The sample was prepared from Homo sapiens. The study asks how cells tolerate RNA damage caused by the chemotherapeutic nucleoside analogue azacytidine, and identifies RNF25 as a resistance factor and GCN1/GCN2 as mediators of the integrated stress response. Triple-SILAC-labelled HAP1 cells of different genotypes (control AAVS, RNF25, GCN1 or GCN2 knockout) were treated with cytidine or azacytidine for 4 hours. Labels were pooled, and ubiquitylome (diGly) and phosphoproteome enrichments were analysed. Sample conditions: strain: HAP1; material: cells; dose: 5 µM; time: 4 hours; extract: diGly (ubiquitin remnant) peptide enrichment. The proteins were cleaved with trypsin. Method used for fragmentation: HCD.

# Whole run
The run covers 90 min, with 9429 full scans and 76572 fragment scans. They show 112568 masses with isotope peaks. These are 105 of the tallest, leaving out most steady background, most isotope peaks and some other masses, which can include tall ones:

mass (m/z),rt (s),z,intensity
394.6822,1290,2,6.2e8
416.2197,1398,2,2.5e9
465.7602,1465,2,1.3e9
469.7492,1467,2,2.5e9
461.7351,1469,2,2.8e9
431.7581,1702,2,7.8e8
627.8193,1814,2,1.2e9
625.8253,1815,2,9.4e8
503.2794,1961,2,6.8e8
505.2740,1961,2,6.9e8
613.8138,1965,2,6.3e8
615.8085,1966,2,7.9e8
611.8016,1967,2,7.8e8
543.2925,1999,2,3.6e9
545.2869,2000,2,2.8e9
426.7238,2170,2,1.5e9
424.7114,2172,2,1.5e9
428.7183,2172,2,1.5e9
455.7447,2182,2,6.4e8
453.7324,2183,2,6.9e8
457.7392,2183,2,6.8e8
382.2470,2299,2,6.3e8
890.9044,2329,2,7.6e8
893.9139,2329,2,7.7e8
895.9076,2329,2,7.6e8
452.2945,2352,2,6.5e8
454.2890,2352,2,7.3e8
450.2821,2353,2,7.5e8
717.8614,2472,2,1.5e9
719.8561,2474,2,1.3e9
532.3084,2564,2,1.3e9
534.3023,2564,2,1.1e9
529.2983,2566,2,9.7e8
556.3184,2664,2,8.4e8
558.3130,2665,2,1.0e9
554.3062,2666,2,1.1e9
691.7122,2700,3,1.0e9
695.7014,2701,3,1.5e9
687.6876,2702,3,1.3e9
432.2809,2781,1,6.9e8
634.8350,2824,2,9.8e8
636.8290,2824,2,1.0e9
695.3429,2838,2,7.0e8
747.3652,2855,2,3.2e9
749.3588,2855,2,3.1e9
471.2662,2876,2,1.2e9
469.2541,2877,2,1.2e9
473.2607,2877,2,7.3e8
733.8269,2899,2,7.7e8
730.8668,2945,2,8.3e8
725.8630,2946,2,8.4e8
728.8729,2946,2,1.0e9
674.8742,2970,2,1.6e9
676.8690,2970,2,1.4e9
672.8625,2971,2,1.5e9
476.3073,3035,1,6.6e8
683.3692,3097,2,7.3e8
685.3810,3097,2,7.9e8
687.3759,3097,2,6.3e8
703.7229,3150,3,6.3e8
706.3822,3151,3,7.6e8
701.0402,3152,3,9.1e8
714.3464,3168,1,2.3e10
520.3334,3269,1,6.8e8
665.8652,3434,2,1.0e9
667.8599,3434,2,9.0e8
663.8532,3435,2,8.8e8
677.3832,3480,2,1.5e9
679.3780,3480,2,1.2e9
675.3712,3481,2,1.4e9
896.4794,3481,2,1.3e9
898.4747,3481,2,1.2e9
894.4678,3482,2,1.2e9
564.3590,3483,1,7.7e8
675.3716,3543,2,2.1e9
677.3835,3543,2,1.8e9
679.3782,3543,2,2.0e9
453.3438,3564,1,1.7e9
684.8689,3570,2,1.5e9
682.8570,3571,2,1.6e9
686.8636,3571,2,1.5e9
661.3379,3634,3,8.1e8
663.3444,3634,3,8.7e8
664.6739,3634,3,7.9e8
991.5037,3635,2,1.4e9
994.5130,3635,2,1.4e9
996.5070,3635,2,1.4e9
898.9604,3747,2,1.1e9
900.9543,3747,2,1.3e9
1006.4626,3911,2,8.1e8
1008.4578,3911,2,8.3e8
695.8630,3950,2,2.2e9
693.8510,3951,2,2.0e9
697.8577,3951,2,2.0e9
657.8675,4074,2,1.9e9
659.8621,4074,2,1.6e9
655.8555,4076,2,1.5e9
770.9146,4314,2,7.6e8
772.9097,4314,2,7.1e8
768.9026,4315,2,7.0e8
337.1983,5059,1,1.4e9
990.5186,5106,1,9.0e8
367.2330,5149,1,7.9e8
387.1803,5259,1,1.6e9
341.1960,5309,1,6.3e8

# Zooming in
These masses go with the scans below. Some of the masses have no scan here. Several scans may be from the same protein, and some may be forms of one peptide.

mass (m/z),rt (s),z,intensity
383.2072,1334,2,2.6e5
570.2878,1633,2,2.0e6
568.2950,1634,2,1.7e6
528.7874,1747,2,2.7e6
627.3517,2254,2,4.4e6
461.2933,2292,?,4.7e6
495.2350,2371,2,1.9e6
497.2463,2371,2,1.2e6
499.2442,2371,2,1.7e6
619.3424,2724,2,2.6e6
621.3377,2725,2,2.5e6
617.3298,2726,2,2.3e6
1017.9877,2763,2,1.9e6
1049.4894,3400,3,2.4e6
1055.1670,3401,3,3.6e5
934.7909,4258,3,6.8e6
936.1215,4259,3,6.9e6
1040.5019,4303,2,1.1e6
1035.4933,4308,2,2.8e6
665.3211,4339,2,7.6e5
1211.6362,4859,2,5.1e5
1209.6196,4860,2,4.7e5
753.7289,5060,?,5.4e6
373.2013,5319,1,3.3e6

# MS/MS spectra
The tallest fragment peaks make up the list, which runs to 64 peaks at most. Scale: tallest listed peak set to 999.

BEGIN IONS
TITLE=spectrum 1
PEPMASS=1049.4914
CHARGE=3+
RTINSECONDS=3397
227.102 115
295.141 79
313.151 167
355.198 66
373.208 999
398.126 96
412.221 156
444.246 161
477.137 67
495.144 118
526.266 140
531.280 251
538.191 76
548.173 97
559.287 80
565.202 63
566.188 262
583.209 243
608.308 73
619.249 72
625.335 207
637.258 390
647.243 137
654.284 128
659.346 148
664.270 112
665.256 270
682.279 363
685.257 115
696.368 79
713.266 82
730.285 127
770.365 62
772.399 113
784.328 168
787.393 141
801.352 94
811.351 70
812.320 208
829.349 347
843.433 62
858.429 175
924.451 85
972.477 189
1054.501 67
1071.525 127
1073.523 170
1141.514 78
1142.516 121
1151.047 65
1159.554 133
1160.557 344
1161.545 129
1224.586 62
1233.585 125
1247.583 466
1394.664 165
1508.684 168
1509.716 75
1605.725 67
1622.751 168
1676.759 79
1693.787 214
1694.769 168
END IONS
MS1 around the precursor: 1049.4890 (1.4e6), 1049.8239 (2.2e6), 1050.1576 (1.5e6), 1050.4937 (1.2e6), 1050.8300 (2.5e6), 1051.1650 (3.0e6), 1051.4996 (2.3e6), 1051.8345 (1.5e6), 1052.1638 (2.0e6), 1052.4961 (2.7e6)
Hits:
  GGN[Ammonia-loss]GENAVFPSQVNVANNFSSTNAQQSAPEK (confidence 0.55)
  GGNGEN[Ammonia-loss]AVFPSQVNVANNFSSTNAQQSAPEK (confidence 0.15)
Too few site-determining ions to place the modification firmly.
From: Zinc finger protein 292 (ZNF292, O60281), if the peptide is right
Interpreted peaks under the best match: internal PE at 227.102, internal PSQ-H2O at 295.141, internal PSQ at 313.151, y3-H2O at 355.198, y3 at 373.208, b5 at 398.126, internal PSQV at 412.221, y4 at 444.246, b6-NH3 at 495.144, internal PSQVN at 526.266, y5 at 531.280, b7-H2O at 565.202, b7-NH3 at 566.188, b7 at 583.209, internal PSQVNV at 625.335, a8 at 654.284, y6 at 659.346, b8-H2O at 664.270, b8-NH3 at 665.256, b8 at 682.279, y7-NH3 at 770.365, y7 at 787.393, a9 at 801.352, b9-H2O at 811.351, b9-NH3 at 812.320, b9 at 829.349, y8 at 858.429, y9 at 972.477, y10 at 1073.523, b12 at 1141.514, y22-NH3++ at 1151.047, y22++ at 1159.554, y11 at 1160.557, y23-NH3++ at 1224.586, y12 at 1247.583, y13 at 1394.664, y14 at 1508.684, y15-NH3 at 1605.725, y15 at 1622.751, y16-NH3 at 1676.759, y16 at 1693.787

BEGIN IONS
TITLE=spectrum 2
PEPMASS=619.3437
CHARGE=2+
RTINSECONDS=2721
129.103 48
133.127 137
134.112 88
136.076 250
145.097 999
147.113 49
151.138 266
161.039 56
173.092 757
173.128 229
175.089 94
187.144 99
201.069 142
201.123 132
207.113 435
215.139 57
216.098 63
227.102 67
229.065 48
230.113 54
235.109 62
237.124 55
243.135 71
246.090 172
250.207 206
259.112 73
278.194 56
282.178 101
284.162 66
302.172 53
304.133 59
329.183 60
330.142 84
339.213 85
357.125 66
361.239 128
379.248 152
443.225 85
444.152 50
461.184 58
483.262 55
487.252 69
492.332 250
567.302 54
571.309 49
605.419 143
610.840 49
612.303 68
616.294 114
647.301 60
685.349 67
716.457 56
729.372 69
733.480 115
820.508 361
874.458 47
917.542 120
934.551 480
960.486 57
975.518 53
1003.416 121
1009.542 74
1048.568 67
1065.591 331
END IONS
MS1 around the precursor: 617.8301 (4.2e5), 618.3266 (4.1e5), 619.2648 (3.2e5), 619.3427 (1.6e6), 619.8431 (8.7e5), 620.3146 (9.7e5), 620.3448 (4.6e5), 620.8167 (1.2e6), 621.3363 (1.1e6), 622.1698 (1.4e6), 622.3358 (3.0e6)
Hits:
  TAMNSQILEVK[Label:2H(4)] (confidence 0.99)
From: Zinc finger protein 292 (ZNF292, O60281)
Interpreted peaks: y1-H2O at 133.127, y1-NH3 at 134.112, a2 at 145.097, y1 at 151.138, b2 at 173.092, internal LE-CO at 215.139, internal SQ at 216.098, internal LE at 243.135, internal MN at 246.090, y2 at 250.207, b3 at 304.133, internal SQI at 329.183, internal NSQ at 330.142, y3-H2O at 361.239, y3 at 379.248, internal NSQI at 443.225, internal MNSQ at 461.184, y4 at 492.332, y5 at 605.419, y6-NH3 at 716.457, y6 at 733.480, y7 at 820.508, y8 at 934.551, y9-NH3 at 1048.568, y9 at 1065.591

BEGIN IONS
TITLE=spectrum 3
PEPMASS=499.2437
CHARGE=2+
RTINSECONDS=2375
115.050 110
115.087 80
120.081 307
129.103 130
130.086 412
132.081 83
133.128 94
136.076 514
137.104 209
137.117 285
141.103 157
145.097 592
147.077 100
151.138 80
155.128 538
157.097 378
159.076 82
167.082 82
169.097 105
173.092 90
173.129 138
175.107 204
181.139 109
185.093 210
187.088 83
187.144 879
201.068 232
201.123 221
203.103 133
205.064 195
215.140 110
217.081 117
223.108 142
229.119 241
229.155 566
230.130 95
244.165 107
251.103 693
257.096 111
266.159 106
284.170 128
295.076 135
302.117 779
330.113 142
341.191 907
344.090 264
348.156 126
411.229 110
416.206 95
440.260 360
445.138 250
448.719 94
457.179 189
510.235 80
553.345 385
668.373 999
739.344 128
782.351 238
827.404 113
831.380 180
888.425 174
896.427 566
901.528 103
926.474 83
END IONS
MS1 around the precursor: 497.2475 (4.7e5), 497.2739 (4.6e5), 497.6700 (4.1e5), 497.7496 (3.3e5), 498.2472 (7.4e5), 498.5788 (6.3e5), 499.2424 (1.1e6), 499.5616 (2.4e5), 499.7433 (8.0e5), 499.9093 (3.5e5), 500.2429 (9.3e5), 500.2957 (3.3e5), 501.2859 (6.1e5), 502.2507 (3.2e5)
Hits:
  TC[+125.0477]DLVGEK[+8.0142] (confidence 0.90)
From: Cation-dependent mannose-6-phosphate receptor (M6PR, P20645)
Interpreted peaks: y1-H2O at 137.117, y1 at 155.128, y2-H2O at 266.159, y2 at 284.170, a2 at 302.117, b2 at 330.113, y3 at 341.191, y4 at 440.260, b3 at 445.138, y7++ at 448.719, internal C[+125.0477]DL at 457.179, y5 at 553.345, y6 at 668.373, y7 at 896.427

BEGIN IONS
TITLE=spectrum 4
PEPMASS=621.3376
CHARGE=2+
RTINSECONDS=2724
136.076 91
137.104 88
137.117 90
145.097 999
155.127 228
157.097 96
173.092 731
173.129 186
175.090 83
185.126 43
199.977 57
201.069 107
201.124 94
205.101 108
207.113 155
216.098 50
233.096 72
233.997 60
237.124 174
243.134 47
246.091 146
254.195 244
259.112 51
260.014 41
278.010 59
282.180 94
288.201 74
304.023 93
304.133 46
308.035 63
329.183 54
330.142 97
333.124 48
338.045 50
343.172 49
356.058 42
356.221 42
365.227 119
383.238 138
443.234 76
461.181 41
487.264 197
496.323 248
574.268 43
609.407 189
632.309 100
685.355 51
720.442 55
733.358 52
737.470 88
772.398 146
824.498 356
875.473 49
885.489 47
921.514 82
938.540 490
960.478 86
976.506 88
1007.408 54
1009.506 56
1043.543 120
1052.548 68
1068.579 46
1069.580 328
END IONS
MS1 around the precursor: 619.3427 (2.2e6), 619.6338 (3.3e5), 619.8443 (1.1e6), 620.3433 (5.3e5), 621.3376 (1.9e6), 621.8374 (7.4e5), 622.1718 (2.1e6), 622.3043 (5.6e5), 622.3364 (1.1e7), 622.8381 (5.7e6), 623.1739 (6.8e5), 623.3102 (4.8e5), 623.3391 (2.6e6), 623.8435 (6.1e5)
Compared with scan 2, the neutral mass is about 3.99 Da heavier. Shared peaks include that scan's b2 and b3. Moved by the same mass: that scan's y1 to 155.127, y2 to 254.195, y3 to 383.238, y4 to 496.323, y5 to 609.407.
Hits:
  TAMNSQILEVK[Label:13C(6)15N(2)] (confidence 0.99)
From: Zinc finger protein 292 (ZNF292, O60281)
Interpreted peaks: y1-H2O at 137.117, a2 at 145.097, y1 at 155.127, b2 at 173.092, internal SQ at 216.098, internal LE at 243.134, internal MN at 246.091, y2 at 254.195, b3 at 304.133, internal SQI at 329.183, internal NSQ at 330.142, internal MNS at 333.124, internal ILE at 356.221, y3-H2O at 365.227, y3 at 383.238, internal MNSQ at 461.181, y4 at 496.323, y5 at 609.407, y6-NH3 at 720.442, y6 at 737.470, y7 at 824.498, y8-NH3 at 921.514, y8 at 938.540, y9-NH3 at 1052.548, y9 at 1069.580

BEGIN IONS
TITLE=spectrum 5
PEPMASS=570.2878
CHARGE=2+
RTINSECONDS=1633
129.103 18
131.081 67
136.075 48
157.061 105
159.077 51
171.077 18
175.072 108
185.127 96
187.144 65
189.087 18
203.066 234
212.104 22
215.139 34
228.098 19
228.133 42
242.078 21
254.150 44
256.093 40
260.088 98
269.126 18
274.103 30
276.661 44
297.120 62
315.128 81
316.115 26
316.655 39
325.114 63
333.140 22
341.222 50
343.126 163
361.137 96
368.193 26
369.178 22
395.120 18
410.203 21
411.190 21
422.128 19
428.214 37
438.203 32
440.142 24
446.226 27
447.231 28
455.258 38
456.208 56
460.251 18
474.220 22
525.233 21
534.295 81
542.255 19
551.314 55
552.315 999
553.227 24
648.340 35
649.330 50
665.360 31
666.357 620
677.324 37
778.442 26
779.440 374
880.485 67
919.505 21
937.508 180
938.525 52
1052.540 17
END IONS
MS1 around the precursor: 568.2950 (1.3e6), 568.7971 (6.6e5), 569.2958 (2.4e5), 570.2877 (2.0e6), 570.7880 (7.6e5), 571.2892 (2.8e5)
Hits:
  SDGTLNPNGVR[Label:13C(6)15N(4)] (confidence 0.99)
From: Acetoacetyl-CoA synthetase (AACS, Q86V21)
Interpreted peaks: internal GT-CO at 131.081, internal GT at 159.077, a2 at 175.072, y1 at 185.127, internal TL-CO at 187.144, b2 at 203.066, internal NP at 212.104, internal TL at 215.139, internal LN at 228.133, b3-H2O at 242.078, internal DGT-H2O at 256.093, b3 at 260.088, internal PNG at 269.126, internal DGT at 274.103, y5++ at 276.661, a4 at 333.140, y3 at 341.222, b4-H2O at 343.126, b4 at 361.137, internal PNGV at 368.193, a5 at 446.226, y4 at 455.258, b5-H2O at 456.208, y9-H2O++ at 460.251, b5 at 474.220, y5 at 552.315, y6-NH3 at 649.330, y6 at 666.357, y7 at 779.440, y8 at 880.485, y9-H2O at 919.505, y9 at 937.508, y10 at 1052.540

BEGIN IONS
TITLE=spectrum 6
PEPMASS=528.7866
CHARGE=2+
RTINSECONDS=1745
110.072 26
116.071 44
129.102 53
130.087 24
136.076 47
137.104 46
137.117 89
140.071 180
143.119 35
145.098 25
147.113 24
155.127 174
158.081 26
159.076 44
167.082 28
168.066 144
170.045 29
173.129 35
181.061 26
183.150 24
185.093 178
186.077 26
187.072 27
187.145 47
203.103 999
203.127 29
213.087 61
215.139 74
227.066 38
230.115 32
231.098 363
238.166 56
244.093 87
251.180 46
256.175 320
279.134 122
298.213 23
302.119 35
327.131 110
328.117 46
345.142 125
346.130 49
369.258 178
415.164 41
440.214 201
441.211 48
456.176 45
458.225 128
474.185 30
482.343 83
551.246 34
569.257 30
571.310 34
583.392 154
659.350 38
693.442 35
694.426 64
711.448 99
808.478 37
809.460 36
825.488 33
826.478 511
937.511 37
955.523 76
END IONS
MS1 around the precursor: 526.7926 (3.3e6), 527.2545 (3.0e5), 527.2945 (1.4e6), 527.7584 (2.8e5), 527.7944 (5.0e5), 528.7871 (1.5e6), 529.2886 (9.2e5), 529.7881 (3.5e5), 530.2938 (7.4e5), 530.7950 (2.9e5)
Hits:
  TEDQTLITK[Label:13C(6)15N(2)] (confidence 0.99)
From: Cleavage stimulation factor subunit 3 (CSTF3, Q12996)
Interpreted peaks: y1-H2O at 137.117, y1 at 155.127, internal TL-CO at 187.145, a2 at 203.103, b2-H2O at 213.087, internal TL at 215.139, internal QT at 230.115, b2 at 231.098, y2-H2O at 238.166, internal DQ at 244.093, y2 at 256.175, internal DQT-H2O at 327.131, b3-H2O at 328.117, internal DQT at 345.142, y3 at 369.258, b4-H2O at 456.176, internal DQTL at 458.225, b4 at 474.185, y4 at 482.343, y5 at 583.392, y6-H2O at 693.442, y6-NH3 at 694.426, y6 at 711.448, y7 at 826.478, y8-H2O at 937.511, y8 at 955.523

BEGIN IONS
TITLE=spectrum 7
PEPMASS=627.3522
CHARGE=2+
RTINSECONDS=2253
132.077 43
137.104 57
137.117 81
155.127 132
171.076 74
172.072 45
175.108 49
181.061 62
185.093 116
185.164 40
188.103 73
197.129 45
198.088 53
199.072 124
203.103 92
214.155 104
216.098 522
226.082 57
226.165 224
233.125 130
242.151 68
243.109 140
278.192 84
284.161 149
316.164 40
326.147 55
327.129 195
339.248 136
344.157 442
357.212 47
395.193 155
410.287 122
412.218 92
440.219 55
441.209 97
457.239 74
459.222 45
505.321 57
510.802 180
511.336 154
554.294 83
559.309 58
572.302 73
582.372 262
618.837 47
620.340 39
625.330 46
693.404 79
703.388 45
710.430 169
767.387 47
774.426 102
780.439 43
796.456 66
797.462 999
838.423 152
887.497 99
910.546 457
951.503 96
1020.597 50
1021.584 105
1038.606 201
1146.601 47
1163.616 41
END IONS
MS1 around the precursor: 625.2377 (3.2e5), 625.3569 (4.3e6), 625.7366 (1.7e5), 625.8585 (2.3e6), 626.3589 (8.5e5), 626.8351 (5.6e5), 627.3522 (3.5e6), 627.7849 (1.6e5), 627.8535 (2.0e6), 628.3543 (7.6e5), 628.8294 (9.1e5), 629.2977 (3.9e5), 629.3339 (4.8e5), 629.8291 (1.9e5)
Hits:
  TNQLSQATALAK[Label:13C(6)15N(2)] (confidence 0.99)
From: Zinc finger protein 292 (ZNF292, O60281)
Interpreted peaks: y1-H2O at 137.117, y1 at 155.127, a2 at 188.103, b2-H2O at 198.088, b2-NH3 at 199.072, internal QL-CO at 214.155, b2 at 216.098, y2 at 226.165, internal QL at 242.151, internal NQ at 243.109, a3 at 316.164, b3-H2O at 326.147, b3-NH3 at 327.129, y3 at 339.248, b3 at 344.157, internal ATAL at 357.212, y4 at 410.287, b4-NH3 at 440.219, b4 at 457.239, y10-H2O++ at 510.802, y5 at 511.336, y6 at 582.372, precursor-NH3++ at 618.837, y7-NH3 at 693.404, y7 at 710.430, y8-NH3 at 780.439, y8 at 797.462, y9 at 910.546, y10-H2O at 1020.597, y10-NH3 at 1021.584, y10 at 1038.606

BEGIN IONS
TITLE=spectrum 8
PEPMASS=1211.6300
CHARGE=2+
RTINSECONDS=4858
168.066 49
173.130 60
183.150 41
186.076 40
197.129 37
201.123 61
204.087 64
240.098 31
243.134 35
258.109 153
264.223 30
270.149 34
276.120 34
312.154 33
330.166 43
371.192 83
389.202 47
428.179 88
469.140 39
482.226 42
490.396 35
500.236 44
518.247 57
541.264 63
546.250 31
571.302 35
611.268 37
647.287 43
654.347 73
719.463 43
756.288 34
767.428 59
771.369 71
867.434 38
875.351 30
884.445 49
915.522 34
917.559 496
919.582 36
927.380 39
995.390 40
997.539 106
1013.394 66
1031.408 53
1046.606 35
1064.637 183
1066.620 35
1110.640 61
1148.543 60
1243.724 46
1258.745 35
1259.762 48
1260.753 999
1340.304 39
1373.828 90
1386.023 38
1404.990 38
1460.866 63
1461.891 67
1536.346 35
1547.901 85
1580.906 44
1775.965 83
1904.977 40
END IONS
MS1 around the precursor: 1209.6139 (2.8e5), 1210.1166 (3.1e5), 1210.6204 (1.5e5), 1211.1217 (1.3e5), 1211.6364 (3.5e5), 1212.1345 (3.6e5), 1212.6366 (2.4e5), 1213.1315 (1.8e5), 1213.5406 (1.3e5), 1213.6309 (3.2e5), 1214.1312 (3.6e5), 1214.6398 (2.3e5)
Hits:
  TSSIEEC[+125.0477]SSLPVFPTNDLLLK[+4.0251] (confidence 0.90)
From: Zinc finger protein 292 (ZNF292, O60281)
Interpreted peaks: internal SI-CO at 173.130, internal PV at 197.129, internal SI at 201.123, internal IE at 243.134, b3-H2O at 258.109, y2 at 264.223, b3 at 276.120, internal SIE-H2O at 312.154, internal SIE at 330.166, b4-H2O at 371.192, b4 at 389.202, internal PTND at 428.179, y4 at 490.396, b5-H2O at 500.236, b5 at 518.247, internal PTNDL at 541.264, b6 at 647.287, internal PTNDLL at 654.347, y6 at 719.463, b7 at 875.351, y8 at 917.559, b9-H2O at 1031.408, y9-H2O at 1046.606, y9 at 1064.637, y11-NH3 at 1243.724, y11 at 1260.753, y12 at 1373.828, y13 at 1460.866, y14 at 1547.901, y15 at 1775.965, y16 at 1904.977

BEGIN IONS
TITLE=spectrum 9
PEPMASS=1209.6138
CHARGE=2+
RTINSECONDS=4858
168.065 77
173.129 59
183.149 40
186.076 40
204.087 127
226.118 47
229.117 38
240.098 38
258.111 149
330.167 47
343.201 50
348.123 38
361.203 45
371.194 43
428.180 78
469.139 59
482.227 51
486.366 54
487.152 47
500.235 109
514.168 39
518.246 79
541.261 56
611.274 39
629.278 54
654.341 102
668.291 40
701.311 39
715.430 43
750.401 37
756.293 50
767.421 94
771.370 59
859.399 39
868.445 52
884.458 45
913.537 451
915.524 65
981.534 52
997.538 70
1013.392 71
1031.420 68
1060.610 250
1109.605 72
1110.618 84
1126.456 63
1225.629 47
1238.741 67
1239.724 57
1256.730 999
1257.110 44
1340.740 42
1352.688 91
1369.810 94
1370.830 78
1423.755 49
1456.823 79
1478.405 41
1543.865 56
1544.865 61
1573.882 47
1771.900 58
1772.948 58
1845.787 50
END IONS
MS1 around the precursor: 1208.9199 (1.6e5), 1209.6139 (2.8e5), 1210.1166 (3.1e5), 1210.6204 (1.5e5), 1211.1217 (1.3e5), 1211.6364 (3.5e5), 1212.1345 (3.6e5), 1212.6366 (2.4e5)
Compared with scan 8, this peptide measures about 4.03 Da lighter. The peaks in common include scan 8's b5. Moved by the same mass: scan 8's y4 to 486.366, y6 to 715.430, y8 to 913.537, y9 to 1060.610, y11 to 1256.730.
Hits:
  TSSIEEC[+125.0477]SSLPVFPTNDLLLK (confidence 0.90)
From: Zinc finger protein 292 (ZNF292, O60281)
Interpreted peaks: internal DL at 229.117, b3-H2O at 258.111, internal SIE at 330.167, b4-H2O at 371.194, internal PTND at 428.180, internal EEC[+125.0477]-H2O at 469.139, y4 at 486.366, internal EEC[+125.0477] at 487.152, b5-H2O at 500.235, b5 at 518.246, internal PTNDL at 541.261, b6-H2O at 629.278, y6 at 715.430, y8 at 913.537, y9 at 1060.610, y11 at 1256.730, y12 at 1369.810, y13 at 1456.823, y14 at 1543.865, y14 iso1 at 1544.865, y15 at 1771.900

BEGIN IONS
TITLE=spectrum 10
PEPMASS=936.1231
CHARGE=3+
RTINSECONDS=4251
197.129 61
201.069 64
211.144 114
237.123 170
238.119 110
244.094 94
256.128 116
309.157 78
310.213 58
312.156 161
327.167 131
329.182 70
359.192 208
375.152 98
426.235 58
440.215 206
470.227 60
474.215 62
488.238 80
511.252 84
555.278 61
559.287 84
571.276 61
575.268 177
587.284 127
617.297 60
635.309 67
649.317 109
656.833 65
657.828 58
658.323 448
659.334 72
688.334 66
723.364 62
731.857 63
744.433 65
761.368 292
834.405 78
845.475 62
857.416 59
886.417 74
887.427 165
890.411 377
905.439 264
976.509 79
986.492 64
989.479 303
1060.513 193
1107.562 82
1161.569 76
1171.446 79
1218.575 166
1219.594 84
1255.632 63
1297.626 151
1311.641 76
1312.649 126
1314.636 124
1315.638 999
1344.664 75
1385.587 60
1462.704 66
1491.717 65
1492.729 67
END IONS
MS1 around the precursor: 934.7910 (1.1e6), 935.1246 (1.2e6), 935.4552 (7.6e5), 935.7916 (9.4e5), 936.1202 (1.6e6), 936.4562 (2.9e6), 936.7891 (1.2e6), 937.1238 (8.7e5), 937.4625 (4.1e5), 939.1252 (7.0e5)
Hits:
  TSGELFAQAPVDQFPGTAVESVTDSSR[Label:13C(6)15N(4)] (confidence 0.99)
From: Adaptin ear-binding coat-associated protein 2 (NECAP2, Q9NVZ3)
Interpreted peaks: internal PV at 197.129, internal PGT-H2O at 238.119, internal DQ at 244.094, internal PGT at 256.128, internal PVD at 312.156, internal PGTA at 327.167, internal GTAV at 329.182, y3 at 359.192, b4 at 375.152, internal PGTAV at 426.235, internal PVDQ at 440.215, b5-H2O at 470.227, y4 at 474.215, b5 at 488.238, internal PGTAVE at 555.278, y5 at 575.268, internal PVDQF at 587.284, b6-H2O at 617.297, b6 at 635.309, y13-H2O++ at 649.317, y13++ at 658.323, b7-H2O at 688.334, y14++ at 731.857, y7 at 761.368, b8 at 834.405, b9-H2O at 887.427, y8 at 890.411, b9 at 905.439, y9 at 989.479, y10 at 1060.513, y11 at 1161.569, y12 at 1218.575, y13-H2O at 1297.626, y13 at 1315.638, y14 at 1462.704, b14 at 1491.717, b14 iso1 at 1492.729

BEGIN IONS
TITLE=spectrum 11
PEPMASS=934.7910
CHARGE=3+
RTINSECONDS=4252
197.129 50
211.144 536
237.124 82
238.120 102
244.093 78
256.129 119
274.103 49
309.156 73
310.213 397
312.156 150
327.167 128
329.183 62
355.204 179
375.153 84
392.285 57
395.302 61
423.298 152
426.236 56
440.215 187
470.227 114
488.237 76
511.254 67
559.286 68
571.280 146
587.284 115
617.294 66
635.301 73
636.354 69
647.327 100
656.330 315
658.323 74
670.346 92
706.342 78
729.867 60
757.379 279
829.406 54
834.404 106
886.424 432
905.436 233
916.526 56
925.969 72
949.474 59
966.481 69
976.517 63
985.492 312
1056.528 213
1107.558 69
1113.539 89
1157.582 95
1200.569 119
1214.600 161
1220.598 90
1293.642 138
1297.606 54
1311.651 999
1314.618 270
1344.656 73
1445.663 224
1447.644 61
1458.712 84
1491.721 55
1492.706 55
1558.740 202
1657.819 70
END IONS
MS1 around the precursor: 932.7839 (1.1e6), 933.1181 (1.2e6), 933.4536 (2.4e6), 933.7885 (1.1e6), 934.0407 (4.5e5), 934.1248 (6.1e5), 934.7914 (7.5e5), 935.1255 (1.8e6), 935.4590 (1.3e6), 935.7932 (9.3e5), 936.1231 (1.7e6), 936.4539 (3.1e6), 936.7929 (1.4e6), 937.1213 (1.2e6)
Compared with scan 10, the neutral mass is about 4.00 Da lighter. The peaks in common include that scan's b4, b5, b6, b8, b9 and b14. Shifted by that mass: that scan's y3 to 355.204, y4 to 470.227, y5 to 571.280, y7 to 757.379, y8 to 886.424.
Hits:
  TSGELFAQAPVDQFPGTAVESVTDSSR[Label:13C(6)] (confidence 0.99)
From: Adaptin ear-binding coat-associated protein 2 (NECAP2, Q9NVZ3)
Interpreted peaks: internal PV at 197.129, internal PGT-H2O at 238.120, internal DQ at 244.093, internal PGT at 256.129, internal SGE at 274.103, internal PVD at 312.156, y6-NH3++ at 327.167, internal GTAV at 329.183, y3 at 355.204, b4 at 375.153, internal PGTAV at 426.236, internal PVDQ at 440.215, y4 at 470.227, b5 at 488.237, y5 at 571.280, internal PVDQF at 587.284, b6-H2O at 617.294, b6 at 635.301, y13-H2O++ at 647.327, y13++ at 656.330, y6 at 670.346, b7 at 706.342, y14++ at 729.867, y7 at 757.379, b8 at 834.404, y8 at 886.424, b9 at 905.436, y18++ at 949.474, y9 at 985.492, y10 at 1056.528, y11 at 1157.582, y12 at 1214.600, y13-H2O at 1293.642, y13 at 1311.651, b13 at 1344.656, y14 at 1458.712, b14 at 1491.721

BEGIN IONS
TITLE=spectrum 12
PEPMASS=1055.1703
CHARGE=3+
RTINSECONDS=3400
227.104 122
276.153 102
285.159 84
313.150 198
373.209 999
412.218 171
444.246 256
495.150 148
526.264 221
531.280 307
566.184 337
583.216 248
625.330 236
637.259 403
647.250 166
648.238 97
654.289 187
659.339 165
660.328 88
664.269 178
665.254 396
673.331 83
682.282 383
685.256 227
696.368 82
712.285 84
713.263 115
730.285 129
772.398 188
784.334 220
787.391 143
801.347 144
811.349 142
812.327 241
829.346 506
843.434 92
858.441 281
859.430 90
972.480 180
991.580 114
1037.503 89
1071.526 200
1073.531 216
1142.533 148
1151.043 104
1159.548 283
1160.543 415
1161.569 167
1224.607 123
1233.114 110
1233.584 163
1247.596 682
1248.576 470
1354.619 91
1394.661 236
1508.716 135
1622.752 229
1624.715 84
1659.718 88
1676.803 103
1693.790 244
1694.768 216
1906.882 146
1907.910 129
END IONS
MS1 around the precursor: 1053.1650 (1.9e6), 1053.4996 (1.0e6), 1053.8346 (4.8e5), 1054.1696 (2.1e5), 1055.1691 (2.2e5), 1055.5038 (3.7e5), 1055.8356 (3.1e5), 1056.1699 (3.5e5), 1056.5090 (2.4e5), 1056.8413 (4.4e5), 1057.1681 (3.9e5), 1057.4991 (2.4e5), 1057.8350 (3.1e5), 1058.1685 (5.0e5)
Hits:
  GGNGENAVFPSQVNVANNFSSTNAQQSAPEK (confidence 0.90)
From: Zinc finger protein 292 (ZNF292, O60281)
Interpreted peaks: internal PE at 227.104, y2 at 276.153, internal NAV at 285.159, internal PSQ at 313.150, y3 at 373.209, internal PSQV at 412.218, y4 at 444.246, internal PSQVN at 526.264, y5 at 531.280, b7-NH3 at 583.216, internal PSQVNV at 625.330, y6 at 659.339, b8-NH3 at 682.282, y7 at 787.391, b9-NH3 at 829.346, y8 at 858.441, y9 at 972.480, y10 at 1073.531, y11-H2O at 1142.533, y22-NH3++ at 1151.043, y22++ at 1159.548, y11 at 1160.543, y12 at 1247.596, b14-NH3 at 1354.619, y13 at 1394.661, y14 at 1508.716, y15 at 1622.752, y16 at 1693.790, y18 at 1906.882

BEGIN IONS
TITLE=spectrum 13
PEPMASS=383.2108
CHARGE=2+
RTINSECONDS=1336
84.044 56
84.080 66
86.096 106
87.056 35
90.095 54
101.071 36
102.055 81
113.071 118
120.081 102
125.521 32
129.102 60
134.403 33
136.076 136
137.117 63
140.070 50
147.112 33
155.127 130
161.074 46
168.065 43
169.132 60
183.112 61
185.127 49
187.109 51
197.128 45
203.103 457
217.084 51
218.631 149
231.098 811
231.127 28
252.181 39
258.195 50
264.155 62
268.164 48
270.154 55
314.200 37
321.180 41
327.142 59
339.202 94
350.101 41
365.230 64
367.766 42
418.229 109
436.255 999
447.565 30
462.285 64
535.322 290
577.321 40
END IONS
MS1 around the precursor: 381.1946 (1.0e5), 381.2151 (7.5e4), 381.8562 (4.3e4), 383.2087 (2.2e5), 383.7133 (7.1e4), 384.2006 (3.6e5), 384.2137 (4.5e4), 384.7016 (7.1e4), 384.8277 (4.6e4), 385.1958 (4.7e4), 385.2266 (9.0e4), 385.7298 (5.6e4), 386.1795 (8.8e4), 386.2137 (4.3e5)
Hits:
  TEVPGPR[Label:13C(6)15N(4)] (confidence 0.90)
From: 4-aminobutyrate aminotransferase, mitochondrial (ABAT, P80404)
Interpreted peaks: Imm-E-H2O at 84.044, Imm-E at 102.055, internal VP-CO at 169.132, y1 at 185.127, internal VP at 197.128, a2 at 203.103, y4++ at 218.631, b2 at 231.098, y5++ at 268.164, y3 at 339.202, y4 at 436.255, y5 at 535.322

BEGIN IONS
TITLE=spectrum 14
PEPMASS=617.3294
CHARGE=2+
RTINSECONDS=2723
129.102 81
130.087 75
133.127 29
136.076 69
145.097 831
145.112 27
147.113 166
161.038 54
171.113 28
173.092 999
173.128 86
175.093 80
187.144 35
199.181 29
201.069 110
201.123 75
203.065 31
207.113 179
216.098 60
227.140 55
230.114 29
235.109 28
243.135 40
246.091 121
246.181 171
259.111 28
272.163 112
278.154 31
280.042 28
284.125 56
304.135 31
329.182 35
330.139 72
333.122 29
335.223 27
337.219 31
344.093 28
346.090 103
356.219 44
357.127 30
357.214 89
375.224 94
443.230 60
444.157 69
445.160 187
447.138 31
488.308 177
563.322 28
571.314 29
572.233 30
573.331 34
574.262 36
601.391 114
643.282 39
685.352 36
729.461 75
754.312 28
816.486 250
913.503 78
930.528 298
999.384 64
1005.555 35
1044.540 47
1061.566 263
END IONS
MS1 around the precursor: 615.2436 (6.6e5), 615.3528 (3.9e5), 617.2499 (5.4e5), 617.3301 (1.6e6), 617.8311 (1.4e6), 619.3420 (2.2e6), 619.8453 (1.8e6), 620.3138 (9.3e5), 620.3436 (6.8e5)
Against scan 2, the neutral mass is about 4.03 Da lighter. Shared peaks include scan 2's b2 and b3. Shifted by that mass: scan 2's y1 to 147.113, y2 to 246.181, y3 to 375.224, y4 to 488.308, y5 to 601.391.
Hits:
  TAMNSQILEVK (confidence 0.99)
From: Zinc finger protein 292 (ZNF292, O60281)
Interpreted peaks: y1-H2O at 129.102, y1-NH3 at 130.087, a2 at 145.097, y1 at 147.113, b2 at 173.092, internal SQ at 216.098, internal LE at 243.135, internal MN at 246.091, y2 at 246.181, b3 at 304.135, internal SQI at 329.182, internal NSQ at 330.139, internal MNS at 333.122, internal ILE at 356.219, y3-H2O at 357.214, y3 at 375.224, y4 at 488.308, y5 at 601.391, y7 at 816.486, y8-NH3 at 913.503, y8 at 930.528, y9-NH3 at 1044.540, y9 at 1061.566

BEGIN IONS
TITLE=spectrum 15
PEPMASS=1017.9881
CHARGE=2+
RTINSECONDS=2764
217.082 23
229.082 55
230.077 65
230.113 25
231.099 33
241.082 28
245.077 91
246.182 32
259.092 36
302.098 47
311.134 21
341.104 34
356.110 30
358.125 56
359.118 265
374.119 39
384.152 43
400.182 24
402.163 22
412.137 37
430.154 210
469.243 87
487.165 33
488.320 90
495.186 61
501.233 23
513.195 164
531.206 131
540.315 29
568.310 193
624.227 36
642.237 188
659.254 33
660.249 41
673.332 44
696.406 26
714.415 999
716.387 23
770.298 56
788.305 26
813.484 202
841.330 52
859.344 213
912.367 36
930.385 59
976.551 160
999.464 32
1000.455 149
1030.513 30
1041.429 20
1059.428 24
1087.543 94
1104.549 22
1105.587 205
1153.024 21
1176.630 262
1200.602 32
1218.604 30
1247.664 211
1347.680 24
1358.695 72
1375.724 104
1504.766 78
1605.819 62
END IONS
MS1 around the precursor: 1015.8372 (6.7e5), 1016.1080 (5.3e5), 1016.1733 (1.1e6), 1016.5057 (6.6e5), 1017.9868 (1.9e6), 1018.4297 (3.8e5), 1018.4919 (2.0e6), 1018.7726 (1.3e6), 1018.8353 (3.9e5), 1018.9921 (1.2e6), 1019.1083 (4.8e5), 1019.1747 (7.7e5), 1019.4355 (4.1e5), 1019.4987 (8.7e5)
Hits:
  [Acetyl]-SGDGATEQAAEYVPEK[GG]VK (confidence 0.99)
From: Cleavage stimulation factor subunit 3 (CSTF3, Q12996)
Interpreted peaks: internal GDG at 230.077, internal GAT at 230.113, internal TE at 231.099, y2 at 246.182, b3 at 302.098, b4 at 359.118, internal EQAA at 400.182, a5 at 402.163, b5 at 430.154, internal PEK[GG] at 469.243, y3 at 488.320, b6-H2O at 513.195, b6 at 531.206, internal VPEK[GG] at 568.310, b7-H2O at 642.237, b7 at 660.249, y5-H2O at 696.406, y5 at 714.415, b8-H2O at 770.298, b8 at 788.305, y6 at 813.484, b9-H2O at 841.330, b9 at 859.344, b10-H2O at 912.367, b10 at 930.385, y7 at 976.551, b11 at 1059.428, y8 at 1105.587, y9 at 1176.630, y10 at 1247.664, y11-NH3 at 1358.695, y11 at 1375.724, y12 at 1504.766, y13 at 1605.819

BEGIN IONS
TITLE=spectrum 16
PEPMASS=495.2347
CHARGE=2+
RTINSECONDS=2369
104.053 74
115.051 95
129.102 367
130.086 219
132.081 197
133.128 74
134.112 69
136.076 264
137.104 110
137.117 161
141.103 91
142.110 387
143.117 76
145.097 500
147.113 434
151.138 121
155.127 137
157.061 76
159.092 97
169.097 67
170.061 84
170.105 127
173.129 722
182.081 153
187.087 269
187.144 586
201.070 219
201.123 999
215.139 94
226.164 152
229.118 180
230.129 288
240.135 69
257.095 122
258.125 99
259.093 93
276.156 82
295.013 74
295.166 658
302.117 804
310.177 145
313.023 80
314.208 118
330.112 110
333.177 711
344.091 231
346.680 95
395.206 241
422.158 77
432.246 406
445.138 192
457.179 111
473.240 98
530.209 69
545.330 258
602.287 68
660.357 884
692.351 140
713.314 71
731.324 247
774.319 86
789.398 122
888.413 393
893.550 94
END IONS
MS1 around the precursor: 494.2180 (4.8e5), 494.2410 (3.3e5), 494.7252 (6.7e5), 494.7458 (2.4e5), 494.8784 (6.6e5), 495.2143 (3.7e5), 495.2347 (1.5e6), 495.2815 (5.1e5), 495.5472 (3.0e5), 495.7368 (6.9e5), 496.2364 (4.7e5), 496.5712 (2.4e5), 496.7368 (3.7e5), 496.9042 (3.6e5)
Relative to scan 3, the neutral mass is about 8.02 Da lighter. Recurring here: scan 3's b2 and b3. Shifted by that mass: that scan's y1 to 147.113, y2 to 276.156, y3 to 333.177, y4 to 432.246, y5 to 545.330.
Hits:
  TC[+125.0477]DLVGEK (confidence 0.90)
From: Cation-dependent mannose-6-phosphate receptor (M6PR, P20645)
Interpreted peaks: y1-H2O at 129.102, y1-NH3 at 130.086, y1 at 147.113, y2 at 276.156, a2 at 302.117, b2 at 330.112, y3 at 333.177, y4 at 432.246, b3 at 445.138, internal C[+125.0477]DL at 457.179, y5 at 545.330, y6 at 660.357, y7 at 888.413

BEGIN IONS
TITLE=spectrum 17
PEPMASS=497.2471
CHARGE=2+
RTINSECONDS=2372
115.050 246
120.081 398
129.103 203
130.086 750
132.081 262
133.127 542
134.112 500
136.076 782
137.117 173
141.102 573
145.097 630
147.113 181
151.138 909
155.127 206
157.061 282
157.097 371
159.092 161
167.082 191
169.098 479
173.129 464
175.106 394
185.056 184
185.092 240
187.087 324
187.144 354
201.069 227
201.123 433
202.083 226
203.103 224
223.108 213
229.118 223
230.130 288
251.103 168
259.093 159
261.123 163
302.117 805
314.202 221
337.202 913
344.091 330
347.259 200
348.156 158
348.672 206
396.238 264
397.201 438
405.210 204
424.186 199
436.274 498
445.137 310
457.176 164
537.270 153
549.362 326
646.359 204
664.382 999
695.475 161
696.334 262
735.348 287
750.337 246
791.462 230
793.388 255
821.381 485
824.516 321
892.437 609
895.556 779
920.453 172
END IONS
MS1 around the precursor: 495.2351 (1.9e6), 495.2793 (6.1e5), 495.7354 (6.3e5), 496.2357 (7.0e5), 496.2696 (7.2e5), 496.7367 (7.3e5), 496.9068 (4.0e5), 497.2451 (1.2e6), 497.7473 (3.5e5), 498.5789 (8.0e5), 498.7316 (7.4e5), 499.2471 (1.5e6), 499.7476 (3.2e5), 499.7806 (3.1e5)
Against scan 16, the neutral mass is about 4.02 Da heavier. Recurring here: scan 16's b3. Moved by the same mass: that scan's y1 to 151.138, y3 to 337.202, y4 to 436.274, y5 to 549.362, y6 to 664.382.
Hits:
  TC[+125.0477]DLVGEK[+4.0251] (confidence 0.90)
From: Cation-dependent mannose-6-phosphate receptor (M6PR, P20645)
Interpreted peaks: y1-H2O at 133.127, y1-NH3 at 134.112, y1 at 151.138, a2 at 302.117, y3 at 337.202, y4 at 436.274, b3 at 445.137, internal C[+125.0477]DL at 457.176, y5 at 549.362, y6 at 664.382, y7 at 892.437

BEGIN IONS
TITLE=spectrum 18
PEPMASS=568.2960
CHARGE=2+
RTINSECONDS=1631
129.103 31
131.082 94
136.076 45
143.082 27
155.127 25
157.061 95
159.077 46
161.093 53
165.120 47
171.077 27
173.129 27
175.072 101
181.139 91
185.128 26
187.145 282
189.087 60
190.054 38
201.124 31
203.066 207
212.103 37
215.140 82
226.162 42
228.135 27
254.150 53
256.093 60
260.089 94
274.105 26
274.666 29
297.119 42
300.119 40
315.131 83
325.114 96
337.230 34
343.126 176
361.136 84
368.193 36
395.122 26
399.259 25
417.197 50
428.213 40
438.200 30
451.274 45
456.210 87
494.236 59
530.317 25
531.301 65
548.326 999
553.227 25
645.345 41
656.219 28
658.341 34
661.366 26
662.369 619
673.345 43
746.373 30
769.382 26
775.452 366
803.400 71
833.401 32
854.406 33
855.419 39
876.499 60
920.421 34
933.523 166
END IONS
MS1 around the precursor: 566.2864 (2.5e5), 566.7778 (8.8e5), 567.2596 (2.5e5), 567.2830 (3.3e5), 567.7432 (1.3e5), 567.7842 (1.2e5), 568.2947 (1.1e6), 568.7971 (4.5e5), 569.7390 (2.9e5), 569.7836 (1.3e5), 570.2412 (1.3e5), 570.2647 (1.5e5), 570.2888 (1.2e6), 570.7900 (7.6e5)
Against scan 5, the neutral mass is about 3.98 Da lighter. Shared peaks include scan 5's b2, b3 and b4. Shifted by that mass, divided by the ion's charge: that scan's y1 to 181.139, y3 to 337.230, y4 to 451.274, y5 to 548.326, y5++ to 274.666.
Hits:
  SDGTLNPNGVR[Label:13C(6)] (confidence 0.99)
From: Acetoacetyl-CoA synthetase (AACS, Q86V21)
Interpreted peaks: internal GT-CO at 131.082, internal GT at 159.077, a2 at 175.072, y1 at 181.139, internal TL-CO at 187.145, b2 at 203.066, internal NP at 212.103, internal TL at 215.140, internal LN at 228.135, internal DGT-H2O at 256.093, b3 at 260.089, internal DGT at 274.105, y5++ at 274.666, y3 at 337.230, b4-H2O at 343.126, b4 at 361.136, internal PNGV at 368.193, y4 at 451.274, b5-H2O at 456.210, y5-NH3 at 531.301, y5 at 548.326, y6-NH3 at 645.345, y6 at 662.369, y7 at 775.452, y8 at 876.499, y9 at 933.523

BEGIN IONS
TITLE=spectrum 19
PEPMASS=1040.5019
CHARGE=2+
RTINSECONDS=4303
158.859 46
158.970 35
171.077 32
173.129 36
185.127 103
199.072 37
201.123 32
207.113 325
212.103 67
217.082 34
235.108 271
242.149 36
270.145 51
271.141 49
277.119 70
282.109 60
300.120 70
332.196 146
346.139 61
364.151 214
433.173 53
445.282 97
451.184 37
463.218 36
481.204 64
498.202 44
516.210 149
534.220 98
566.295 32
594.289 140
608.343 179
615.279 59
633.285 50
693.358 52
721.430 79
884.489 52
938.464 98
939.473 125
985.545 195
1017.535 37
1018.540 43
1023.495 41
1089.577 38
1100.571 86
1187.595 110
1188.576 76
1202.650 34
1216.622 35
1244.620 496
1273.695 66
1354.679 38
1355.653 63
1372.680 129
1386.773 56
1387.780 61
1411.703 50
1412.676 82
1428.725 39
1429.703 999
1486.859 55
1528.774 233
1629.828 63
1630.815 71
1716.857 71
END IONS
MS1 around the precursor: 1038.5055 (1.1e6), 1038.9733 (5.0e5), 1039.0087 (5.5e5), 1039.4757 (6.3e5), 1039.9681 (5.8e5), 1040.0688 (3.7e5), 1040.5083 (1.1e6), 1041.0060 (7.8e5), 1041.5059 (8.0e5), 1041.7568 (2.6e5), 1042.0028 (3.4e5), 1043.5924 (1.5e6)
Hits:
  SFESTVGQGSDTYIYIFR[Label:13C(6)15N(4)] (confidence 0.99)
From: Cation-dependent mannose-6-phosphate receptor (M6PR, P20645)
Interpreted peaks: internal TV-CO at 173.129, y1 at 185.127, internal ES-H2O at 199.072, internal TV at 201.123, a2 at 207.113, internal ES at 217.082, b2 at 235.108, internal FE at 277.119, y2 at 332.196, b3-H2O at 346.139, b3 at 364.151, b4-H2O at 433.173, y3 at 445.282, b4 at 451.184, b5-H2O at 534.220, y4 at 608.343, b6-H2O at 633.285, y5 at 721.430, y6 at 884.489, y7 at 985.545, y8 at 1100.571, y9 at 1187.595, y10 at 1244.620, y11-H2O at 1354.679, y11-NH3 at 1355.653, y11 at 1372.680, y12-H2O at 1411.703, y12-NH3 at 1412.676, y12 at 1429.703, y13 at 1528.774, y14 at 1629.828, y15 at 1716.857

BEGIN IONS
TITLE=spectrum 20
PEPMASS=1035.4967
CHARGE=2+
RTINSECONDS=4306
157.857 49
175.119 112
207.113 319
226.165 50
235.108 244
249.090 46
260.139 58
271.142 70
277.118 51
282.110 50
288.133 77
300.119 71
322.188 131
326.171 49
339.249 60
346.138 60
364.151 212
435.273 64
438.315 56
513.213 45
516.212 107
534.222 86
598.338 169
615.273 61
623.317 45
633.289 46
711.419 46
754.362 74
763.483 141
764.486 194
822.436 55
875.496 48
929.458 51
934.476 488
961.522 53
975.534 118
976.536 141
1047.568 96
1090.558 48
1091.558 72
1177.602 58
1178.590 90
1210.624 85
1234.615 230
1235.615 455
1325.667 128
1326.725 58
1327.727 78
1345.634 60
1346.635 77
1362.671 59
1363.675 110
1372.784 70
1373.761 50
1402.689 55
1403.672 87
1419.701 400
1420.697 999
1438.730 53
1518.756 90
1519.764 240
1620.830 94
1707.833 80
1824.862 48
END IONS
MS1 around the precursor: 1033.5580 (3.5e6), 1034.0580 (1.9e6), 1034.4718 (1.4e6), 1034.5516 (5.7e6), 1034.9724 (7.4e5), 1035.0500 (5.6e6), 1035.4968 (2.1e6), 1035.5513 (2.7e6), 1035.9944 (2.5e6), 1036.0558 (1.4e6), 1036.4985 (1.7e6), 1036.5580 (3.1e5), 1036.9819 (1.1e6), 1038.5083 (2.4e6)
Relative to scan 19, the neutral mass is about 10.01 Da lighter. Recurring here: scan 19's b2 and b3. Shifted by that mass: that scan's y1 to 175.119, y2 to 322.188, y3 to 435.273, y4 to 598.338, y5 to 711.419.
Hits:
  SFESTVGQGSDTYIYIFR (confidence 0.99)
From: Cation-dependent mannose-6-phosphate receptor (M6PR, P20645)
Interpreted peaks: y1 at 175.119, a2 at 207.113, b2 at 235.108, y2 at 322.188, b3-H2O at 346.138, b3 at 364.151, y3 at 435.273, b5-H2O at 534.222, y4 at 598.338, b6-H2O at 633.289, y5 at 711.419, y7 at 975.534, y7 iso1 at 976.536, y8 at 1090.558, y9 at 1177.602, y10 at 1234.615, y11-NH3 at 1345.634, y11-NH3 iso1 at 1346.635, y11 at 1362.671, y12 at 1419.701, y13 at 1518.756

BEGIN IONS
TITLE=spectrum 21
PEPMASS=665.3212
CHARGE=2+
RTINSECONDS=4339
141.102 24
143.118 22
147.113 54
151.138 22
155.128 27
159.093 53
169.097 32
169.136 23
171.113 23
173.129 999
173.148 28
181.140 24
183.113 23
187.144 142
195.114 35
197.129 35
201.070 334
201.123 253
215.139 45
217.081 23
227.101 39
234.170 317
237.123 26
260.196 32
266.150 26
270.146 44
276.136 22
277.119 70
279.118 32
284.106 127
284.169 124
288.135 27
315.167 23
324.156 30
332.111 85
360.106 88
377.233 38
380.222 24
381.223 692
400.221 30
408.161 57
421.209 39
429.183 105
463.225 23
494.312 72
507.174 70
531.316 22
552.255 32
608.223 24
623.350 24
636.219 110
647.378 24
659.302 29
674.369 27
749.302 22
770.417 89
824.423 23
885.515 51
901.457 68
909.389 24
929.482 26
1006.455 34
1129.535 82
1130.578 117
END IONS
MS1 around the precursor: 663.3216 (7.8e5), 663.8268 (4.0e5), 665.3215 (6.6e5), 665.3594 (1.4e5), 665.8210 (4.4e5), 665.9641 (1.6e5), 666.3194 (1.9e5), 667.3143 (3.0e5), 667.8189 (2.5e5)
Hits:
  SLC[+125.0477]MFEIPK[+8.0142]E (confidence 0.90)
From: Mediator of RNA polymerase II transcription subunit 9 (MED9, Q9NWA0)
Interpreted peaks: a2 at 173.129, b2-H2O at 183.113, b2 at 201.123, internal PK[+8.0142] at 234.170, internal FE at 277.119, internal MF at 279.118, y2 at 284.169, internal C[+125.0477]M-CO at 332.111, internal C[+125.0477]M at 360.106, y3 at 381.223, internal MFE at 408.161, b3 at 429.183, y4 at 494.312, internal C[+125.0477]MF at 507.174, y5 at 623.350, internal C[+125.0477]MFE at 636.219, y6 at 770.417, y7 at 901.457

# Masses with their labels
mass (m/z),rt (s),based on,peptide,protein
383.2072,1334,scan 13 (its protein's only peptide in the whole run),TEVPGPR[Label:13C(6)15N(4)],ABAT (rests on one peptide)
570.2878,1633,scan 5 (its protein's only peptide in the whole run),SDGTLNPNGVR[Label:13C(6)15N(4)],AACS (rests on one peptide)
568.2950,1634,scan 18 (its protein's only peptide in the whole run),SDGTLNPNGVR[Label:13C(6)],AACS (rests on one peptide)
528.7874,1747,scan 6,TEDQTLITK[Label:13C(6)15N(2)],CSTF3
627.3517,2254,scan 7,TNQLSQATALAK[Label:13C(6)15N(2)],ZNF292
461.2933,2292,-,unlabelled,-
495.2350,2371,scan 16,TC[+125.0477]DLVGEK,M6PR
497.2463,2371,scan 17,TC[+125.0477]DLVGEK[+4.0251],M6PR
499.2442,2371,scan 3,TC[+125.0477]DLVGEK[+8.0142],M6PR
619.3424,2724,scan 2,TAMNSQILEVK[Label:2H(4)],ZNF292
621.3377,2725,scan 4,TAMNSQILEVK[Label:13C(6)15N(2)],ZNF292
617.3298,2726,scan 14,TAMNSQILEVK,ZNF292
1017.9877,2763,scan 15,[Acetyl]-SGDGATEQAAEYVPEK[GG]VK,CSTF3
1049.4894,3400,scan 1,GGN[Ammonia-loss]GENAVFPSQVNVANNFSSTNAQQSAPEK (uncertain),"ZNF292, if the peptide is right"
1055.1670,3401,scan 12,GGNGENAVFPSQVNVANNFSSTNAQQSAPEK,ZNF292
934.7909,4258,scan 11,TSGELFAQAPVDQFPGTAVESVTDSSR[Label:13C(6)],NECAP2
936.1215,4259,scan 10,TSGELFAQAPVDQFPGTAVESVTDSSR[Label:13C(6)15N(4)],NECAP2
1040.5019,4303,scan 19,SFESTVGQGSDTYIYIFR[Label:13C(6)15N(4)],M6PR
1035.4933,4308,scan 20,SFESTVGQGSDTYIYIFR,M6PR
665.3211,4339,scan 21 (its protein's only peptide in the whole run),SLC[+125.0477]MFEIPK[+8.0142]E,MED9 (rests on one peptide)
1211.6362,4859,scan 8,TSSIEEC[+125.0477]SSLPVFPTNDLLLK[+4.0251],ZNF292
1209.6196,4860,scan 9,TSSIEEC[+125.0477]SSLPVFPTNDLLLK,ZNF292
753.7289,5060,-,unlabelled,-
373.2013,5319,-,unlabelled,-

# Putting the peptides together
- Scans 2, 4, 7, 8, 9, 12 and 14: 4 peptides of Zinc finger protein 292 (ZNF292, O60281). These scans cover residues 202-213, 1312-1342, 1558-1578 and 1764-1774 of its 2723 residues. Scan 1 may belong here too.
- Scans 3, 16, 17, 19 and 20: 2 peptides of Cation-dependent mannose-6-phosphate receptor (M6PR, P20645). These scans cover residues 31-38 and 59-76 of its 277 residues.
- Scans 6 and 15: 2 peptides of Cleavage stimulation factor subunit 3 (CSTF3, Q12996). These scans cover residues 2-19 and 266-274 of its 717 residues.